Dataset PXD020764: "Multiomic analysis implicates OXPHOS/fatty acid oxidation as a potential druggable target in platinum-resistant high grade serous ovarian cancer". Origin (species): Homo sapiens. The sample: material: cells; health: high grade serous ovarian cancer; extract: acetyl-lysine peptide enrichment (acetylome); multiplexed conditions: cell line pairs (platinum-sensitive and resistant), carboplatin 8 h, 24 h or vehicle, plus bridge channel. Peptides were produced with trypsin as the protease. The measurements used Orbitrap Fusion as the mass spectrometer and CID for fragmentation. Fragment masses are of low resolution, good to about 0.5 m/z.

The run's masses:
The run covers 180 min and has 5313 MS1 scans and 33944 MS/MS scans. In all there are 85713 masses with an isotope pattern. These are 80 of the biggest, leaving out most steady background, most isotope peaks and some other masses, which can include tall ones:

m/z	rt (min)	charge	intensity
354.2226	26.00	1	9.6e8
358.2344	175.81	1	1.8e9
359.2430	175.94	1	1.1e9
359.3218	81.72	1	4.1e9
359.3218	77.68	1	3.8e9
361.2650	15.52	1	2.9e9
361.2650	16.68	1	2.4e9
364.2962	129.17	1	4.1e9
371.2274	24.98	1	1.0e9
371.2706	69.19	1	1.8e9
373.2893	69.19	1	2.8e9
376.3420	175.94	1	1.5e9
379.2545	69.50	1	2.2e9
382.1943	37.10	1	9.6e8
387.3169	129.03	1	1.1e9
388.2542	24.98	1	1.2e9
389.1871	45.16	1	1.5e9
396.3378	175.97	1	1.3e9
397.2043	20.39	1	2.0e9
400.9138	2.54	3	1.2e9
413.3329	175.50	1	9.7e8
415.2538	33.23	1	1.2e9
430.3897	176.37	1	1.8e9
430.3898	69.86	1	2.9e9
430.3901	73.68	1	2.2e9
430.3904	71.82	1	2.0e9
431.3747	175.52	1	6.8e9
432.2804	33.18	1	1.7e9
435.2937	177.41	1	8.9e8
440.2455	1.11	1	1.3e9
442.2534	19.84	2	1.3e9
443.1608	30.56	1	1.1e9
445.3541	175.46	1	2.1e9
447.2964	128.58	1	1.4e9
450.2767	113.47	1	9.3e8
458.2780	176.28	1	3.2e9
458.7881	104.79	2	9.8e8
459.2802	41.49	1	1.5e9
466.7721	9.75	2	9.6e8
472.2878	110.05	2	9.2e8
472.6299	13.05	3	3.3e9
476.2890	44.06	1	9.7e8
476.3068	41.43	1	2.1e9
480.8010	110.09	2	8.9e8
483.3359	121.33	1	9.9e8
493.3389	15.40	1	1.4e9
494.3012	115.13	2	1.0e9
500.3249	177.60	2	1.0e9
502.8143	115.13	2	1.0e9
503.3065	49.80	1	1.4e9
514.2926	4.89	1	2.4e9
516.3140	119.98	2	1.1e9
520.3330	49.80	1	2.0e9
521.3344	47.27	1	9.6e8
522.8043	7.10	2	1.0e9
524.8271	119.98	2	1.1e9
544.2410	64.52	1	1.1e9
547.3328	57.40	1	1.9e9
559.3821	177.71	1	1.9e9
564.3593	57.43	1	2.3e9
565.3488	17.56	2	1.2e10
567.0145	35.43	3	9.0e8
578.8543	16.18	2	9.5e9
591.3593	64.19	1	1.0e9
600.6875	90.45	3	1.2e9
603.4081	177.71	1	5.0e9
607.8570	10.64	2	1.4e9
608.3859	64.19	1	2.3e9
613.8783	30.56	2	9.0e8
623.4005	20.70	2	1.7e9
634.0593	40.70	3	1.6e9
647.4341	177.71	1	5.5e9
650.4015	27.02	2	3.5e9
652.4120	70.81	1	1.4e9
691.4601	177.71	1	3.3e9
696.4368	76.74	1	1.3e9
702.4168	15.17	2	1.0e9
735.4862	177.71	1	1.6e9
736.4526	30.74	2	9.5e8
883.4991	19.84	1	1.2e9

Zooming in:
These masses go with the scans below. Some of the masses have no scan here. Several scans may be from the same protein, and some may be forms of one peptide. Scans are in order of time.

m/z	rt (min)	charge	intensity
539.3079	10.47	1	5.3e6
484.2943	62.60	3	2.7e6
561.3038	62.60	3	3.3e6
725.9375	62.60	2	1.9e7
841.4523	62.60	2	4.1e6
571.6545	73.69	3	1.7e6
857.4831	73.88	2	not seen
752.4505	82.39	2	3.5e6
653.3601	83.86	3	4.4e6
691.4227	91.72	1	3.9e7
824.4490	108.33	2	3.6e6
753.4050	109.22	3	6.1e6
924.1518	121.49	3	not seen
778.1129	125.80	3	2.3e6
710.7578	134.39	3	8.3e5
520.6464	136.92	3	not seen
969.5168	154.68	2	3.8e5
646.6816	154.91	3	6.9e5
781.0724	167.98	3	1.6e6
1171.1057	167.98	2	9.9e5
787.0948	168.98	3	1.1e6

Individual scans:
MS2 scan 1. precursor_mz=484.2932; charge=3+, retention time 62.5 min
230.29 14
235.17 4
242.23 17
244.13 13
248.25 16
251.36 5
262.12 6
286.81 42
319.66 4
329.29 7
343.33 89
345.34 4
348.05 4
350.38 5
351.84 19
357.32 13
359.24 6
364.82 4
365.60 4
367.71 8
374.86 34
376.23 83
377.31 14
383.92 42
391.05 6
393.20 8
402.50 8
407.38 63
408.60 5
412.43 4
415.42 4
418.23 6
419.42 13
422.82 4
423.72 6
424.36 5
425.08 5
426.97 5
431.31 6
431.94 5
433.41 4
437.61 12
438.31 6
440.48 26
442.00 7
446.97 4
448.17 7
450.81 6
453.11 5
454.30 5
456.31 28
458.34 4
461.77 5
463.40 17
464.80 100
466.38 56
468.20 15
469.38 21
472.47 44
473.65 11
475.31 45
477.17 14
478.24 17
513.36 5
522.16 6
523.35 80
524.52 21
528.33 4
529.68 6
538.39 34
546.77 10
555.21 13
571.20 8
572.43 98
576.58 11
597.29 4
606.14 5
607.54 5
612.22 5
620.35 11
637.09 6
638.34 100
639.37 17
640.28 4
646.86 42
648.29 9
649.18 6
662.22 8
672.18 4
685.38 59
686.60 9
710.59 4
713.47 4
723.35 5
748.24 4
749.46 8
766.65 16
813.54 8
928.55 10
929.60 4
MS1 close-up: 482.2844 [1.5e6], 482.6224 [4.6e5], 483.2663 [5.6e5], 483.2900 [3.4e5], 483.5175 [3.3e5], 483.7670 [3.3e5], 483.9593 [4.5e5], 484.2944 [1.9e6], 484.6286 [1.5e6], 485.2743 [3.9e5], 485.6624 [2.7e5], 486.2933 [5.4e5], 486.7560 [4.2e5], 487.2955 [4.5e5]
Identified fragments: b3++ 286.81, b4++ 343.33, y1-NH3 359.24, y1 376.23, y1 isotope 377.31, y4++ 383.92, b5++ 407.38, y5++ 440.48, b6++ 464.80, p-H2O+++ 478.24, y2 523.35, y2 isotope 524.52, b7++ 538.39, b3 572.43, y3-H2O 620.35, y3 638.34, y3 isotope 639.37, b4 685.38, b5 813.54, b6 928.55, b6 isotope 929.60
Possible identities: {"[+229.1629]-TAK[+42.0106]LQDFK[+229.1629]": "98%"}

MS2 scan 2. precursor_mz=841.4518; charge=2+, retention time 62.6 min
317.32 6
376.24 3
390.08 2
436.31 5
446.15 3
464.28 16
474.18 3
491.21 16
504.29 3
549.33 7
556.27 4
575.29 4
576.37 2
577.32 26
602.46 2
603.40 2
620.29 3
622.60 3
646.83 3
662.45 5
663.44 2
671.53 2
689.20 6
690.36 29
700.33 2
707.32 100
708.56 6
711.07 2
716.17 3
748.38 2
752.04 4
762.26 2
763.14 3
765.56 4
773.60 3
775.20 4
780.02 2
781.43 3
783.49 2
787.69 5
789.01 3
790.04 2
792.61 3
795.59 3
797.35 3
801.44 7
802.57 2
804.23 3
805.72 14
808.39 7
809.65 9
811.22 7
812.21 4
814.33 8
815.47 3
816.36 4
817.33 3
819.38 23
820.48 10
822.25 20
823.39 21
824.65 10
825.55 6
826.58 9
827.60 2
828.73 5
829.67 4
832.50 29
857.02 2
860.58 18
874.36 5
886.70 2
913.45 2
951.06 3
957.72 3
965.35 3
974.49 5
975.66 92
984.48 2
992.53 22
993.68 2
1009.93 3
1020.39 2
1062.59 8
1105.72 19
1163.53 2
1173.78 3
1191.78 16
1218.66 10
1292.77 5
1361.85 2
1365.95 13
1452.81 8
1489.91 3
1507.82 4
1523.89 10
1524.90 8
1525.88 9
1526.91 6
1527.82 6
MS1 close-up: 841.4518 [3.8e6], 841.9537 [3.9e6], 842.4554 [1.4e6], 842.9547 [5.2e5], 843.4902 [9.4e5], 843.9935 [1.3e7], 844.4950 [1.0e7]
Identified fragments: b1 317.32, a2 436.31, b2-H2O 446.15, b2 464.28, y4 491.21, a3 549.33, b3 577.32, y5 620.29, a4 662.45, b4 or y6-NH3 690.36, y6 707.32, y7 822.25, b5 860.58, b6-H2O 957.72, y8-H2O 974.49, b6 975.66, y8 992.53, y8 isotope 993.68, b7 1062.59, y9 1105.72, b8-H2O 1173.78, b8 1191.78, y10 1218.66, b9 1292.77, b10-H2O 1361.85, y11 1365.95, b11-H2O 1489.91, b11 1507.82
Possible identities: {"[+229.1629]-SFLLK[+42.0106]DSETSQR": "99%"}

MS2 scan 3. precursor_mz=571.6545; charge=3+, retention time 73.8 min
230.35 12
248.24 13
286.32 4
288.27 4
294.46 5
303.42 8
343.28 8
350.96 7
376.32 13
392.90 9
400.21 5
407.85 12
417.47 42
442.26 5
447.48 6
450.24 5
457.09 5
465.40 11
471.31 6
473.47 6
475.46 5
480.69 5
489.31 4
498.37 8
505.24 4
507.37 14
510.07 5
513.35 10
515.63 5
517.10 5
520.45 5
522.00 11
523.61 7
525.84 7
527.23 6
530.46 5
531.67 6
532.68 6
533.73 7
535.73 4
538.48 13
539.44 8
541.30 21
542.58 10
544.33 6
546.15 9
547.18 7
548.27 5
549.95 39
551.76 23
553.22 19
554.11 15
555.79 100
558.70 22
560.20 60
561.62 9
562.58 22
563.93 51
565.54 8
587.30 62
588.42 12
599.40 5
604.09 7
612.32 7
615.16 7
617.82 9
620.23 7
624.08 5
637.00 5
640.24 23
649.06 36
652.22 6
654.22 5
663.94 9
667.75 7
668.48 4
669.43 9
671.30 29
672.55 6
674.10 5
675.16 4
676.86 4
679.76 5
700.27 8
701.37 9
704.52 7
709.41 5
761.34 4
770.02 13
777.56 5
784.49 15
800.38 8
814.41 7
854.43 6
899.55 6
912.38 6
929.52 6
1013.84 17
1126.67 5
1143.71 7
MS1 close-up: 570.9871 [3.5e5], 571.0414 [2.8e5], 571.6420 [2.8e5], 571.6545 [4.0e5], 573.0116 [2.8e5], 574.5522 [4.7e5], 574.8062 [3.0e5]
Identified fragments: y2 303.42, b1 343.28, b5++ 392.90, y6++ 407.85, y3 417.47, y7++ 465.40, b2 471.31, b7++ 507.37, y8++ 522.00, b8++ 563.93, y4 587.30, y4 isotope 588.42, b9++ 649.06, b4 671.30, y5 700.27, b11++ 770.02, b5 784.49, y6 814.41, b6 899.55, y7 929.52, b8 1126.67
Possible identities: {"[+229.1629]-LQAEIDNIK[+42.0106]NQR": "99%"}

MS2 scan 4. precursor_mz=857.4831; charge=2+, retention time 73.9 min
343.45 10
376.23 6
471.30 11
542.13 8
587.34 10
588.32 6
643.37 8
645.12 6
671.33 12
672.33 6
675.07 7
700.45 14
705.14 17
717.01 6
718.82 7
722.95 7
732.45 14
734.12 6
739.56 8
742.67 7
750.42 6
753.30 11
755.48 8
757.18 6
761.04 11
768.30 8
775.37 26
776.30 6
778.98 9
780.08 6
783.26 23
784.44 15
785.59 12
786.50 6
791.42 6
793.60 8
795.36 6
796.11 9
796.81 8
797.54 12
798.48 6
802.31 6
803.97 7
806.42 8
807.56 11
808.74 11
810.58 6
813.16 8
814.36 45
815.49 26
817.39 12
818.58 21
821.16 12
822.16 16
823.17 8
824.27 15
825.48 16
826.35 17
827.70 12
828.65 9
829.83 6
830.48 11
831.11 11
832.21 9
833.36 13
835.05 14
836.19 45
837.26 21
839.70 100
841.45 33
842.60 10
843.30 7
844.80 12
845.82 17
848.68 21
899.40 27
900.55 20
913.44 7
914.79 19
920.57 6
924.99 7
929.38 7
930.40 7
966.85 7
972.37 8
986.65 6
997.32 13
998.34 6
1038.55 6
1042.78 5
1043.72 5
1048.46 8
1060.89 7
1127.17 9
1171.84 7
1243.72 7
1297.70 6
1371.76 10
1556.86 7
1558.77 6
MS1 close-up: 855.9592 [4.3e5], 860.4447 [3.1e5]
Compared with scan 3, the neutral mass is about 1.01 Da heavier. Shared peaks include that scan's b1, b2, b4, b6, y4 and y5.
Identified fragments: b1 343.45, b2 471.30, b3 542.13, y4 587.34, a4 643.37, b4 671.33, b4 isotope 672.33, y5 700.45, p-H2O++ 848.68, b6 899.40, y7-NH3 913.44, y7 930.40, y8 1043.72, y10 1243.72, b9 1297.70, y11 1371.76
Possible identities: {"[+229.1629]-LQAEIDN[+0.9840]IK[+42.0106]NQR": "50%", "[+229.1629]-LQAEIDNIK[+42.0106]NQR isolated at M+1": "15%"}

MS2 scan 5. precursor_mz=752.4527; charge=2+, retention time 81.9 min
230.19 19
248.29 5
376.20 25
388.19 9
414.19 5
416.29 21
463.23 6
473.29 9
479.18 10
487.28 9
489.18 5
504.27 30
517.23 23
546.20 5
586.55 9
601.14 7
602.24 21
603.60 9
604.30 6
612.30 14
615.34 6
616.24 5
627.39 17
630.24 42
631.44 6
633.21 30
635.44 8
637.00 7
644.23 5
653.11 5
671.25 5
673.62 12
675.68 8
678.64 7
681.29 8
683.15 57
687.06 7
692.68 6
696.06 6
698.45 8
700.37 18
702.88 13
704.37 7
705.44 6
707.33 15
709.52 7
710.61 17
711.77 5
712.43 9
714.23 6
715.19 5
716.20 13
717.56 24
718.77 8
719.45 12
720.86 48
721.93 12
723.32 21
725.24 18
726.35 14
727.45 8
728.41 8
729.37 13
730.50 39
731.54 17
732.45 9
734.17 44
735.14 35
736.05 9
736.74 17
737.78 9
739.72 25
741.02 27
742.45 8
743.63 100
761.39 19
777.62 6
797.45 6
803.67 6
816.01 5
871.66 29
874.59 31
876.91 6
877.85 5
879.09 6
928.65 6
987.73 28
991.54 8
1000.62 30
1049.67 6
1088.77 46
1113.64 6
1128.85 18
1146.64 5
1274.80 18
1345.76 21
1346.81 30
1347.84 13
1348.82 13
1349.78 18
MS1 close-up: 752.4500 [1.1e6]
Identified fragments: y1 376.20, a1 388.19, b1 416.29, y2-NH3 487.28, y2 504.27, b2 517.23, a3 602.24, b3-H2O 612.30, y3-H2O 615.34, b3 630.24, y3 633.21, p-H2O++ 743.63, y4 761.39, b5 871.66, y5 874.59, y6 987.73, b6 1000.62, y7 1088.77, b7 1128.85
Possible identities: {"[+229.1629]-WTLLQEQK[+229.1629]": "99%"}

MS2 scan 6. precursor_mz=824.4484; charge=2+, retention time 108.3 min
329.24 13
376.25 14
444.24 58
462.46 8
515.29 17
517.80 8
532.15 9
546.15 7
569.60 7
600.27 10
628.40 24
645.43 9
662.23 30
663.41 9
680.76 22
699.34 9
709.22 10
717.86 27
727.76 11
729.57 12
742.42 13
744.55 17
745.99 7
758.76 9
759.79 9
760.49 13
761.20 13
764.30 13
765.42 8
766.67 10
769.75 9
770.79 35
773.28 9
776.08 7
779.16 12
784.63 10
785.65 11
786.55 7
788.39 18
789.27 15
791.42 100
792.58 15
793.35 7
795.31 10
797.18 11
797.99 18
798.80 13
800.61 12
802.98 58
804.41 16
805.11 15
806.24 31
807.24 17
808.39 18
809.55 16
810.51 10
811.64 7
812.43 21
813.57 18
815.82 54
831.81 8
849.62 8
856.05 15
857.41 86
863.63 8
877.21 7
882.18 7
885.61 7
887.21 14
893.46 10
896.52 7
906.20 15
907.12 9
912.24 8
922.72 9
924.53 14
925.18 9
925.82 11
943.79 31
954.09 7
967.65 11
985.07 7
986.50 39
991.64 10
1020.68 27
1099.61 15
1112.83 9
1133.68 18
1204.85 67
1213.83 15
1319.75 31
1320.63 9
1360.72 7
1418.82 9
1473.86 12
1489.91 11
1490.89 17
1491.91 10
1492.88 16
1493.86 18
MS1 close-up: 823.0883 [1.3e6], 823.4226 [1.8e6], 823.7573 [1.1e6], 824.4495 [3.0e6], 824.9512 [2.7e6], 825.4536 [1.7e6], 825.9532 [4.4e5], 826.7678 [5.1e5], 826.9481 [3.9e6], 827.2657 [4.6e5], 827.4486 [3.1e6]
Identified fragments: b1 329.24, b2 444.24, b3 515.29, b4 628.40, y5-NH3 645.43, y5 662.23, y5 isotope 663.41, b5 742.42, y6 791.42, y6 isotope 792.58, p-H2O++ 815.82, b6 857.41, b7 986.50, y8 1020.68, b8 1099.61, y9 1133.68, y10 1204.85, b9 1213.83, y11 1319.75, y11 isotope 1320.63, b10 1360.72, b11 1473.86
Possible identities: {"[+229.1629]-VDALNDEINFLR": "99%"}

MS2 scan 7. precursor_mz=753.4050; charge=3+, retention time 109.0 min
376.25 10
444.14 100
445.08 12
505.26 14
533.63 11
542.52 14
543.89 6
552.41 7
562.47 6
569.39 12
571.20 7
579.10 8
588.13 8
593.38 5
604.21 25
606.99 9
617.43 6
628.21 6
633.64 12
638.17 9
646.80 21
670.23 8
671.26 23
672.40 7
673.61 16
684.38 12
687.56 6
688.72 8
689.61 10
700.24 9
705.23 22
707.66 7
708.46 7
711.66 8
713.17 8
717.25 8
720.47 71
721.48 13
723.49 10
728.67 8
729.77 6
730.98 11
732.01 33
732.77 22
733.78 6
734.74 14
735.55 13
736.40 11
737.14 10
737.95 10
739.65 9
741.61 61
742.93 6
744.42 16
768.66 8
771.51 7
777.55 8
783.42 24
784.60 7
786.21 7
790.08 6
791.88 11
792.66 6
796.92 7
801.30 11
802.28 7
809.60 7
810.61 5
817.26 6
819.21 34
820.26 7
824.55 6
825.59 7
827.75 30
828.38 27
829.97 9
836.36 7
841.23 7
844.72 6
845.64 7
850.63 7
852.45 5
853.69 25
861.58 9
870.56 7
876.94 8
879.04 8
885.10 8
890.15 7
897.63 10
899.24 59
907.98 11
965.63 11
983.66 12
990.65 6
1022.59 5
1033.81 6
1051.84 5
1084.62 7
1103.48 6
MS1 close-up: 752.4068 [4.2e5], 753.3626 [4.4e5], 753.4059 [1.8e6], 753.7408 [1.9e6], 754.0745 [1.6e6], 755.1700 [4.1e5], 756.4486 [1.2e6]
Identified fragments: y4 444.14, y4 isotope 445.08, b9-H2O++ 569.39, b3 571.20, y5 604.21, b4 684.38, y6 705.23, b11++ 720.47, b5 783.42, b5 isotope 784.60, y7-H2O 801.30, y7 819.21, y7 isotope 820.26, b13++ 828.38, b6-H2O 852.45, b6 870.56, b14++ 907.98, y17++ or b7-H2O 965.63, b7 983.66, b8 1084.62, y9 1103.48
Possible identities: {"[+229.1629]-VLELVSITANK[+42.0106]NTC[+57.0215]PGDR": "99%"}

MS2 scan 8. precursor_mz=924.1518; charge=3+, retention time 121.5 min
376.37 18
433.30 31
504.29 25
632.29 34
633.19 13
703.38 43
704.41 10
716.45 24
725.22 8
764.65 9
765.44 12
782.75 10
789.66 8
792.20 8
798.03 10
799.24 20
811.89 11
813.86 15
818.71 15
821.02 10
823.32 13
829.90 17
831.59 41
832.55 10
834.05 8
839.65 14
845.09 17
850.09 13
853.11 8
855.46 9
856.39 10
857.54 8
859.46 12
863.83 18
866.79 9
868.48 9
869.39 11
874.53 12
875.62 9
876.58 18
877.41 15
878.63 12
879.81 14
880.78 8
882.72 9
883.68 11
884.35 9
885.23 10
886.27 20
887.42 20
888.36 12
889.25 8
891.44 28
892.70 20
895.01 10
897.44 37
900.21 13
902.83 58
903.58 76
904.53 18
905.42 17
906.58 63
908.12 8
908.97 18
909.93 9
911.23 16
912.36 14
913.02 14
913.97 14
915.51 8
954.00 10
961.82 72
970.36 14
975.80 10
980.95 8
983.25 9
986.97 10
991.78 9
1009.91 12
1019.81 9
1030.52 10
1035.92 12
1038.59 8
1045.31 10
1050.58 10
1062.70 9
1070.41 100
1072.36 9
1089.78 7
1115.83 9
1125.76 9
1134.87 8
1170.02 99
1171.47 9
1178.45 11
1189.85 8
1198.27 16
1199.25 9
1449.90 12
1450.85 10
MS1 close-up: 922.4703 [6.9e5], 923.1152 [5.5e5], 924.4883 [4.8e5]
Identified fragments: y1 376.37, y2 433.30, y3 504.29, y4 632.29, y4 isotope 633.19, y5 703.38, y5 isotope 704.41, y6 831.59, y6 isotope 832.55, a6 859.46, b6-H2O 869.39, b13++ 913.97, b7 1050.58, b16++ 1070.41, b18++ 1170.02, b8 1178.45, b19++ 1198.27
Possible identities: {"[+229.1629]-AEAEAWYQTK[+42.0106]FETLQAQAGK[+229.1629]": "99%"}

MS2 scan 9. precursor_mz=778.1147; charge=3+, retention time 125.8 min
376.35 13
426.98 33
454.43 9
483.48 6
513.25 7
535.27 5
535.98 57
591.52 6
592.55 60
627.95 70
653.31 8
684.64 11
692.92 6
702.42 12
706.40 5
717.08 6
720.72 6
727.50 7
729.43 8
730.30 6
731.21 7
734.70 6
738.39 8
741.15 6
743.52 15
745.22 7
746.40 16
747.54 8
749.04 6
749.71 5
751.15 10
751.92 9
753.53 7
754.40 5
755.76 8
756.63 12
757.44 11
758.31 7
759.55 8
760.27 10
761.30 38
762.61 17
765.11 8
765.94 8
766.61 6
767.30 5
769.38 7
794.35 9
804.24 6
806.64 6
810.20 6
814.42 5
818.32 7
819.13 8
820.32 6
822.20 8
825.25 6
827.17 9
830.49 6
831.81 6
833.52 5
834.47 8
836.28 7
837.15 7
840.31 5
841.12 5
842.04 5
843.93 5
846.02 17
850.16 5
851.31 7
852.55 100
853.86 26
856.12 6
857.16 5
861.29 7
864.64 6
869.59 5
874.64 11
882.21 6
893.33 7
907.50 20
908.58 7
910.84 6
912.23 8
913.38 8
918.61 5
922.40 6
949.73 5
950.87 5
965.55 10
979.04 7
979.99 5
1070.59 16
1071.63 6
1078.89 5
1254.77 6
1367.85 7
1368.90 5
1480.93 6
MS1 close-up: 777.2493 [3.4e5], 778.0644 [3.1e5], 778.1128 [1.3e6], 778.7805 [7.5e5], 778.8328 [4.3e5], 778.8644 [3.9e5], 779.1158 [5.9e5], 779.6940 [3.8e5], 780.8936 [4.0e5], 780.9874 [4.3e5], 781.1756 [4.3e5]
Identified fragments: y1 376.35, y5++ 426.98, b5++ 454.43, b6++ 535.98, b7++ 592.55, b8++ 627.95, b9++ 684.64, y4-NH3 738.39, b4 794.35, y5-H2O 834.47, y5 852.55, b12++ 853.86, b5 907.50, b5 isotope 908.58, y6 965.55, b6 1070.59, b6 isotope 1071.63, b8 1254.77, b9 1367.85, b9 isotope 1368.90, b10 1480.93
Possible identities: {"[+229.1629]-QC[+57.0215]LYLYLALLPQNHK[+229.1629]": "99%"}

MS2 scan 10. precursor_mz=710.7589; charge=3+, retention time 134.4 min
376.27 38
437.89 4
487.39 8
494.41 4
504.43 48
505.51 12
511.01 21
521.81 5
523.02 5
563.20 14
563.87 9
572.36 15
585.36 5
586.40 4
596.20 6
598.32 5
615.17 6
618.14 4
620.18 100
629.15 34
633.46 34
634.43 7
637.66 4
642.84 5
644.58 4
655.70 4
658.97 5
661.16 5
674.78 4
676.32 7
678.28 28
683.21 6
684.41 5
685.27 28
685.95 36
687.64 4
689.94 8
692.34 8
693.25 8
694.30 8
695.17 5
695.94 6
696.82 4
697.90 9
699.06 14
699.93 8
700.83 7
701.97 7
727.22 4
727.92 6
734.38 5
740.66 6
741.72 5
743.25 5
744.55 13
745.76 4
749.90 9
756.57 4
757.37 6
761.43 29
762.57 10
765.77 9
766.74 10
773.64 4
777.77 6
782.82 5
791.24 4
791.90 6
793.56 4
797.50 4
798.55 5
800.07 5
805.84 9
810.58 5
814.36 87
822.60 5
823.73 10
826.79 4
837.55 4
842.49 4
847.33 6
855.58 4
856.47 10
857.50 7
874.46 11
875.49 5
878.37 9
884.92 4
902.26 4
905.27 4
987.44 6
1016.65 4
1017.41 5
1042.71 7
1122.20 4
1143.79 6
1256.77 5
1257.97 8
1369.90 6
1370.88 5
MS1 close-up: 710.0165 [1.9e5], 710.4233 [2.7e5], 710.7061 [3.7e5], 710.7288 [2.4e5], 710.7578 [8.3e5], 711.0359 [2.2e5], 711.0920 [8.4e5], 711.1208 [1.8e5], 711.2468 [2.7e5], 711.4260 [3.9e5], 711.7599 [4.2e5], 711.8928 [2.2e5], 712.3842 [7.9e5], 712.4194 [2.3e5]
Against scan 5, the neutral mass is about 626.36 Da heavier. Shared peaks include that scan's y1, y2, y3, y4 and y5. Shifted by that mass: that scan's b1 to 1042.71 (b6 here), b2 to 1143.79 (b7 here), b3 to 1256.77 (b8 here).
Identified fragments: y1 376.27, y2-NH3 487.39, y6++ 494.41, y2 504.43, y2 isotope 505.51, b7++ 572.36, b3 585.36, b8-H2O++ 620.18, b8++ 629.15, y3 633.46, y3 isotope 634.43, b9++ 685.27, y4-NH3 744.55, b10++ 749.90, y4 761.43, y4 isotope 762.57, y10++ 773.64, b11++ 814.36, b5 or y5-H2O 856.47, y5 874.46, y5 isotope 875.49, b12++ 878.37, b6 1042.71, b7 1143.79, b8 1256.77, b9 1369.90, b9 isotope 1370.88
Possible identities: {"[+229.1629]-LLETK[+42.0106]WTLLQEQK[+229.1629]": "99%"}

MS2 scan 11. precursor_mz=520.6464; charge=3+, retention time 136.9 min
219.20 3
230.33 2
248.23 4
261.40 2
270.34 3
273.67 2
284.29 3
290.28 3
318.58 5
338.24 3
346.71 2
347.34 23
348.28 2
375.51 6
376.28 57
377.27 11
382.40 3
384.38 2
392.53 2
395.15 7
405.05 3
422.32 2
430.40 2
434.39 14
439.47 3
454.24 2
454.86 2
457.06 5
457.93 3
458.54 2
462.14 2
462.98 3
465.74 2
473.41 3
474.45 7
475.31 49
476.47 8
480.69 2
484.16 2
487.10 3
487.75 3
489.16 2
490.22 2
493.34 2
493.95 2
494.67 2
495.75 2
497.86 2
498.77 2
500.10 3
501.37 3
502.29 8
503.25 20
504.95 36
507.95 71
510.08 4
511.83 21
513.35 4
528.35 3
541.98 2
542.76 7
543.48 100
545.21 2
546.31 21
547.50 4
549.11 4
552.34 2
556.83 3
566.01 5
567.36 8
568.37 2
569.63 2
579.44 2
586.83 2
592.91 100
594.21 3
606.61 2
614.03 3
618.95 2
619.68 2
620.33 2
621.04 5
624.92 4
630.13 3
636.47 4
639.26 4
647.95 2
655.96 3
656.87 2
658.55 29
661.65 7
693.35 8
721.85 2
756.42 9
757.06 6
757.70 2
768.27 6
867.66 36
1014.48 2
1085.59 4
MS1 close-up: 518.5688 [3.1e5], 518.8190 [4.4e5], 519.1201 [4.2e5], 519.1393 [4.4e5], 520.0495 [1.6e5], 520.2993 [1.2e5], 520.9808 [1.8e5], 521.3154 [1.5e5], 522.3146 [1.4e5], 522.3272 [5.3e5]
Identified fragments: y4++ 347.34, y1 376.28, y1 isotope 377.27, b5++ 434.39, y2 475.31, y2 isotope 476.47, b6++ 507.95, b7++ 543.48, y3 546.31, y3 isotope 547.50, b8++ 592.91, y4 693.35, b6 1014.48, b7 1085.59
Possible identities: {"[+229.1629]-YLDFVFAVK[+229.1629]": "99%"}

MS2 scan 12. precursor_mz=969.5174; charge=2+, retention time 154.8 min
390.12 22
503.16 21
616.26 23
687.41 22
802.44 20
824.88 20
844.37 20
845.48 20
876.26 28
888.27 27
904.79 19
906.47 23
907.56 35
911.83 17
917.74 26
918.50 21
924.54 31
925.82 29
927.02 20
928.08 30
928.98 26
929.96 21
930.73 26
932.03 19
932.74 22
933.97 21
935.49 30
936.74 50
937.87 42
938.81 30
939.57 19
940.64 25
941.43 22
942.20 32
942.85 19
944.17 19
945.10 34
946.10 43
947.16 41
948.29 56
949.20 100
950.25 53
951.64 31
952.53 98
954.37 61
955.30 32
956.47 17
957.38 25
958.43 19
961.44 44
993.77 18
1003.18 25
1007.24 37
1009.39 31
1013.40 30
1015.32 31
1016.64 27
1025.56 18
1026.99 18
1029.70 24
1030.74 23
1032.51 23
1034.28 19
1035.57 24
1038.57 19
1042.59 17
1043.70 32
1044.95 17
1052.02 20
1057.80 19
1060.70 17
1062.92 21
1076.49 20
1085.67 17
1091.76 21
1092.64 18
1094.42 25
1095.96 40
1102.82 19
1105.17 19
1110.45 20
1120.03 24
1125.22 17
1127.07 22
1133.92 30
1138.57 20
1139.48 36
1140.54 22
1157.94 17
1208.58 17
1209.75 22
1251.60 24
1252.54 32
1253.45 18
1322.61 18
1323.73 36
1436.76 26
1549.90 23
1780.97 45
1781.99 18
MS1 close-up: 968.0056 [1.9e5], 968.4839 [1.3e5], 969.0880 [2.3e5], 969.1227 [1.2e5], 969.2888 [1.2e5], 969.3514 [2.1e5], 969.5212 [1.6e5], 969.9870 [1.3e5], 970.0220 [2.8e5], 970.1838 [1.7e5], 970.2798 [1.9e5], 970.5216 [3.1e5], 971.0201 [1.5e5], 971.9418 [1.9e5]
Identified fragments: b1 390.12, b2 503.16, b3 616.26, y5 687.41, b5 844.37, p-NH3++ 961.44, y8 1094.42, b7 1138.57, y9 1208.58, b8 1251.60, y10 1322.61
Possible identities: {"[+229.1629]-C[+57.0215]LLNNYMIWNLVR": "90%"}

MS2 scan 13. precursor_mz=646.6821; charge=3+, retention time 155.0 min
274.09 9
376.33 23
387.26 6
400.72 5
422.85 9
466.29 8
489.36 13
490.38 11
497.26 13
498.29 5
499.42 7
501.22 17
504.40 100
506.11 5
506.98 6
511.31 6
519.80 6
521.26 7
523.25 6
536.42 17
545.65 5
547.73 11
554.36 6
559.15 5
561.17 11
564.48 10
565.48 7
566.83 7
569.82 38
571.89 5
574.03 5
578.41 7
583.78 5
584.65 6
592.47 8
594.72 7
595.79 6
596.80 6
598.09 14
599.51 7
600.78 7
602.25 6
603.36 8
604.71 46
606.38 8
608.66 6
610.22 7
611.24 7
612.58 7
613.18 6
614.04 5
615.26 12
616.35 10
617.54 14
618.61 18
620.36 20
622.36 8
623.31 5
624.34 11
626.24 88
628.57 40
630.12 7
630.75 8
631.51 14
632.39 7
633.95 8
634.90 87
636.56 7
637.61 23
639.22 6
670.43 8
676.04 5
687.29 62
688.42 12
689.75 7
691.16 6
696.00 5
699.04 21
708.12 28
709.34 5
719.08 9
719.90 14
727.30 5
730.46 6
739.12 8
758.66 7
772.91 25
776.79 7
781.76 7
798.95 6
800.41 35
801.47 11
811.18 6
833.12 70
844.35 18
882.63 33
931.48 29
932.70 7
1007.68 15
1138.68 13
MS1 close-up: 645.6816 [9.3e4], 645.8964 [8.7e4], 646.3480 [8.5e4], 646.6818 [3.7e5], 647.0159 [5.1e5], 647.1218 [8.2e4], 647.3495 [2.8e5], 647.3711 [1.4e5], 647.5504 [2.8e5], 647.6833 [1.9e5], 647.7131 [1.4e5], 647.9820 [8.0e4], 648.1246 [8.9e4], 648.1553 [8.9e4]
Identified fragments: y2 274.09, y3 387.26, y6++ 400.72, b5++ 422.85, y7++ 466.29, y4 501.22, b6++ 504.40, y8++ 547.73, b7++ 569.82, y9++ 604.71, b8++ 626.24, y5 687.29, y5 isotope 688.42, b4 730.46, y6 800.41, y6 isotope 801.47, b11++ 833.12, b5 844.35, b12++ 882.63, y7 931.48
Possible identities: {"[+229.1629]-C[+57.0215]LLNNYMIWNLVR": "99%"}

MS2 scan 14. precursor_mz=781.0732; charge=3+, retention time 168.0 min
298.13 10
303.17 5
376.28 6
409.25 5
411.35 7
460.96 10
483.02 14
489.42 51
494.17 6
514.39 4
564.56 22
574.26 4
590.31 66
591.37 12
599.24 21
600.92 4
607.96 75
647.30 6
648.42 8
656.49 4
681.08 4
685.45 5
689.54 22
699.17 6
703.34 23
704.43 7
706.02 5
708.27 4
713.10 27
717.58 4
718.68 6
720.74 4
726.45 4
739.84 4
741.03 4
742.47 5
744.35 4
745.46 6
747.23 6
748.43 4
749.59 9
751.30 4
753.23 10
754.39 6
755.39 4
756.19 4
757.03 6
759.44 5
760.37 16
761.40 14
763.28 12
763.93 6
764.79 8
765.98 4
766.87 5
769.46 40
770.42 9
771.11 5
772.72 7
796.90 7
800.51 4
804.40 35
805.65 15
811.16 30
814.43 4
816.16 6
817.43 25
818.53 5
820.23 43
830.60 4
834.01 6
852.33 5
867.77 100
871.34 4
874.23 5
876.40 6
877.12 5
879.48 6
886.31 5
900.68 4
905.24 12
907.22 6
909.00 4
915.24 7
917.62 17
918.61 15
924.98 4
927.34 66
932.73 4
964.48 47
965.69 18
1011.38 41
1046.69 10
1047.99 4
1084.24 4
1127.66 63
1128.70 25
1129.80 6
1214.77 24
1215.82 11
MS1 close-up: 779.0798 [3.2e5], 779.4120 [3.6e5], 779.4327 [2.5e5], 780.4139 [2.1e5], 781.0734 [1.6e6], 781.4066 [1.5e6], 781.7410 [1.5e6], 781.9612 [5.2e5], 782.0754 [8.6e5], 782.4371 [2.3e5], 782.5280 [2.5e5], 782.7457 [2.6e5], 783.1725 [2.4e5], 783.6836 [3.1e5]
Identified fragments: y2 303.17, y3 489.42, y4 590.31, y4 isotope 591.37, y10++ 607.96, b3 647.30, y11++ 689.54, y5 703.34, y5 isotope 704.43, b10++ 713.10, b4 760.37, y12++ 763.28, b11++ 769.46, y6 804.40, b12-H2O++ 811.16, b5 817.43, b5 isotope 818.53, b12++ 820.23, b13-H2O++ 867.77, y7 917.62, b14++ 927.34, b6 964.48, y8 1046.69, b7 1127.66, b7 isotope 1128.70, y10 1214.77, y10 isotope 1215.82
Possible identities: {"[+229.1629]-C[+57.0215]WALGFYPAEITLTWQR": "99%"}

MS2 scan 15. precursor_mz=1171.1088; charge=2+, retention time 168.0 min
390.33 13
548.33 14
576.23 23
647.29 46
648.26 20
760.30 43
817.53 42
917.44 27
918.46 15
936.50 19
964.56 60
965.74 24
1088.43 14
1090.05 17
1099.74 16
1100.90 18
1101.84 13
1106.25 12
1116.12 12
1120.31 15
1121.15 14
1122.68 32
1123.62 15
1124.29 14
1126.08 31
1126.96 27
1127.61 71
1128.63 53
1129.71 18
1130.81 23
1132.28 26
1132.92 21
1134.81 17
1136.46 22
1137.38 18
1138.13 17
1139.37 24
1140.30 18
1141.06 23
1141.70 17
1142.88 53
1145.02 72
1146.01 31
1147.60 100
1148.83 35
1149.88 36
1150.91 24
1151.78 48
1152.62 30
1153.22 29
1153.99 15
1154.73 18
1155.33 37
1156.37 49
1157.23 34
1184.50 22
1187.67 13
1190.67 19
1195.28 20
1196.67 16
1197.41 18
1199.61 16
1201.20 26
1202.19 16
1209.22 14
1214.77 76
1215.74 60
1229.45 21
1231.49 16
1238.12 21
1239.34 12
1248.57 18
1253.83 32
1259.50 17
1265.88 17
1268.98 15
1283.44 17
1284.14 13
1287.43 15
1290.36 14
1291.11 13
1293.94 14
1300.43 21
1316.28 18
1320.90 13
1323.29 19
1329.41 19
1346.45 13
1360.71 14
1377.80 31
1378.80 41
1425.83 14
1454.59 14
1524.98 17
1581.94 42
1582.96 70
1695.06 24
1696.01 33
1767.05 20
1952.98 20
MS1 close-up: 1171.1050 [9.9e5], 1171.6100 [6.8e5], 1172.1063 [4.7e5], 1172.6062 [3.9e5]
The same neutral mass as scan 14, in a different charge state and at about the same time. Recurring here: that scan's b3, b4, b5, b6, b7, y7 and y10.
Identified fragments: b1 390.33, a2 548.33, b2 576.23, b3 647.29, b3 isotope 648.26, b4 760.30, b5 817.53, y7 917.44, y7 isotope 918.46, a6 936.50, b6 964.56, b6 isotope 965.74, a7 or y9-H2O 1099.74, b7 1127.61, b7 isotope 1128.63, y10-H2O or a8 1196.67, y10 1214.77, y10 isotope 1215.74, y11-NH3 1360.71, y11 1377.80, y12 1524.98, y13 1581.94, y14 1695.06
Possible identities: {"[+229.1629]-C[+57.0215]WALGFYPAEITLTWQR": "99%"}

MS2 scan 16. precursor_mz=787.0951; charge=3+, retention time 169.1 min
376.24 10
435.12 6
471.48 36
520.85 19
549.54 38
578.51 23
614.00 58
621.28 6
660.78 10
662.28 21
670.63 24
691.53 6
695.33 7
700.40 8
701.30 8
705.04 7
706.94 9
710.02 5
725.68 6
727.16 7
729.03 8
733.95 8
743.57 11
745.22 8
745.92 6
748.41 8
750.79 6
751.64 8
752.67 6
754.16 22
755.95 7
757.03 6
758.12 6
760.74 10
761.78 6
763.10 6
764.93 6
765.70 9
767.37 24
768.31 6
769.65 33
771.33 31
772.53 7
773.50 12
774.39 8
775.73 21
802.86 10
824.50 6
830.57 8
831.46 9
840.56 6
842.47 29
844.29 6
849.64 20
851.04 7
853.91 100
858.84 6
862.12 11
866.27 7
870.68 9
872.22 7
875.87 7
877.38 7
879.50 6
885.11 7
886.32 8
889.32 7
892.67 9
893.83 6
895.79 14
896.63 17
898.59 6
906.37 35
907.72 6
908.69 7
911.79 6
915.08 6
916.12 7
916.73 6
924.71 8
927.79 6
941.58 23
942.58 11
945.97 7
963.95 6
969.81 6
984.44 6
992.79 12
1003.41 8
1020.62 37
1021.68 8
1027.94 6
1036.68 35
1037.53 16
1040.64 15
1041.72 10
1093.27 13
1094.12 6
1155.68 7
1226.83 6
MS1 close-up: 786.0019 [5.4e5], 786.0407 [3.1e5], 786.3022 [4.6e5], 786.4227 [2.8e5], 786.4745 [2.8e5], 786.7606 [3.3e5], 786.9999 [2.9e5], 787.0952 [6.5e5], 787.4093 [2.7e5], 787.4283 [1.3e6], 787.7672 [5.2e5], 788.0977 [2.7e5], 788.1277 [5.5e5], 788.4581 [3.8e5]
Compared with scan 6, this peptide measures about 711.38 Da heavier. Recurring here: scan 6's y5 and y8. Shifted by that mass: that scan's b1 to 1040.64 (b7 here), b2 to 1155.68 (b8 here), b3 to 1226.83 (b9 here).
Identified fragments: b6++ 471.48, b7++ 520.85, y4 549.54, b8++ 578.51, b9++ 614.00, y11++ 660.78, y5 662.28, b10++ 670.63, b4 700.40, y12++ 710.02, b5 771.33, y6-H2O 773.50, y14++ 830.57, b13++ 849.64, y7 or b14++ 906.37, b6 941.58, b6 isotope 942.58, y8 1020.62, y8 isotope 1021.68, b16++ 1036.68, b7 1040.64, b7 isotope 1041.72, b17++ 1093.27, b8 1155.68, b9 1226.83
Possible identities: {"[+229.1629]-VELEAK[+42.0106]VDALNDEINFLR": "99%"}

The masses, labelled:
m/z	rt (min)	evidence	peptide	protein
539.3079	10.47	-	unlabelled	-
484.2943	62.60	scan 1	[+229.1629]-TAK[+42.0106]LQDFK[+229.1629]	SHMT2
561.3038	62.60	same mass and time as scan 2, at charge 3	[+229.1629]-SFLLK[+42.0106]DSETSQR	SHMT2
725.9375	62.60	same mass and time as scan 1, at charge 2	[+229.1629]-TAK[+42.0106]LQDFK[+229.1629]	SHMT2
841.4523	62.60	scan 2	[+229.1629]-SFLLK[+42.0106]DSETSQR	SHMT2
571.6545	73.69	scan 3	[+229.1629]-LQAEIDNIK[+42.0106]NQR	KRT7 (or a close relative)
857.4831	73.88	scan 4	[+229.1629]-LQAEIDN[+0.9840]IK[+42.0106]NQR (uncertain)	KRT7 (or a close relative), if the peptide is right
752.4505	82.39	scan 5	[+229.1629]-WTLLQEQK[+229.1629]	KRT7 (or a close relative)
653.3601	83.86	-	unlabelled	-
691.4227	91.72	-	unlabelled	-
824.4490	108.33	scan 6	[+229.1629]-VDALNDEINFLR	KRT7 (or a close relative)
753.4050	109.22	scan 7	[+229.1629]-VLELVSITANK[+42.0106]NTC[+57.0215]PGDR	SHMT2
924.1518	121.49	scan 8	[+229.1629]-AEAEAWYQTK[+42.0106]FETLQAQAGK[+229.1629]	KRT7 (or a close relative)
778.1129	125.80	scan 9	[+229.1629]-QC[+57.0215]LYLYLALLPQNHK[+229.1629]	SYMPK
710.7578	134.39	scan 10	[+229.1629]-LLETK[+42.0106]WTLLQEQK[+229.1629]	KRT7 (or a close relative)
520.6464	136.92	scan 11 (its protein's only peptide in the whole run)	[+229.1629]-YLDFVFAVK[+229.1629]	LAMP2 (rests on one peptide)
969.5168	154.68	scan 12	[+229.1629]-C[+57.0215]LLNNYMIWNLVR	ECE1
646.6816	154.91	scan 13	[+229.1629]-C[+57.0215]LLNNYMIWNLVR	ECE1
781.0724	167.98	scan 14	[+229.1629]-C[+57.0215]WALGFYPAEITLTWQR	HLA-A (or a close relative)
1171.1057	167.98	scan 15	[+229.1629]-C[+57.0215]WALGFYPAEITLTWQR	HLA-A (or a close relative)
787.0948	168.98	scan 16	[+229.1629]-VELEAK[+42.0106]VDALNDEINFLR	KRT7 (or a close relative)

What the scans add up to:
- Scans 1, 2 and 7: 3 peptides of Serine hydroxymethyltransferase, mitochondrial (SHMT2, P34897). These scans cover residues 399-416 and 462-481 of its 504 residues.
- Scans 3, 5, 6, 8, 10 and 16: 6 peptides of Keratin, type II cytoskeletal 7 (KRT7, P08729). These scans cover residues 118-130, 209-226, 277-296 and 318-329 of its 469 residues. Scan 4 may belong here too.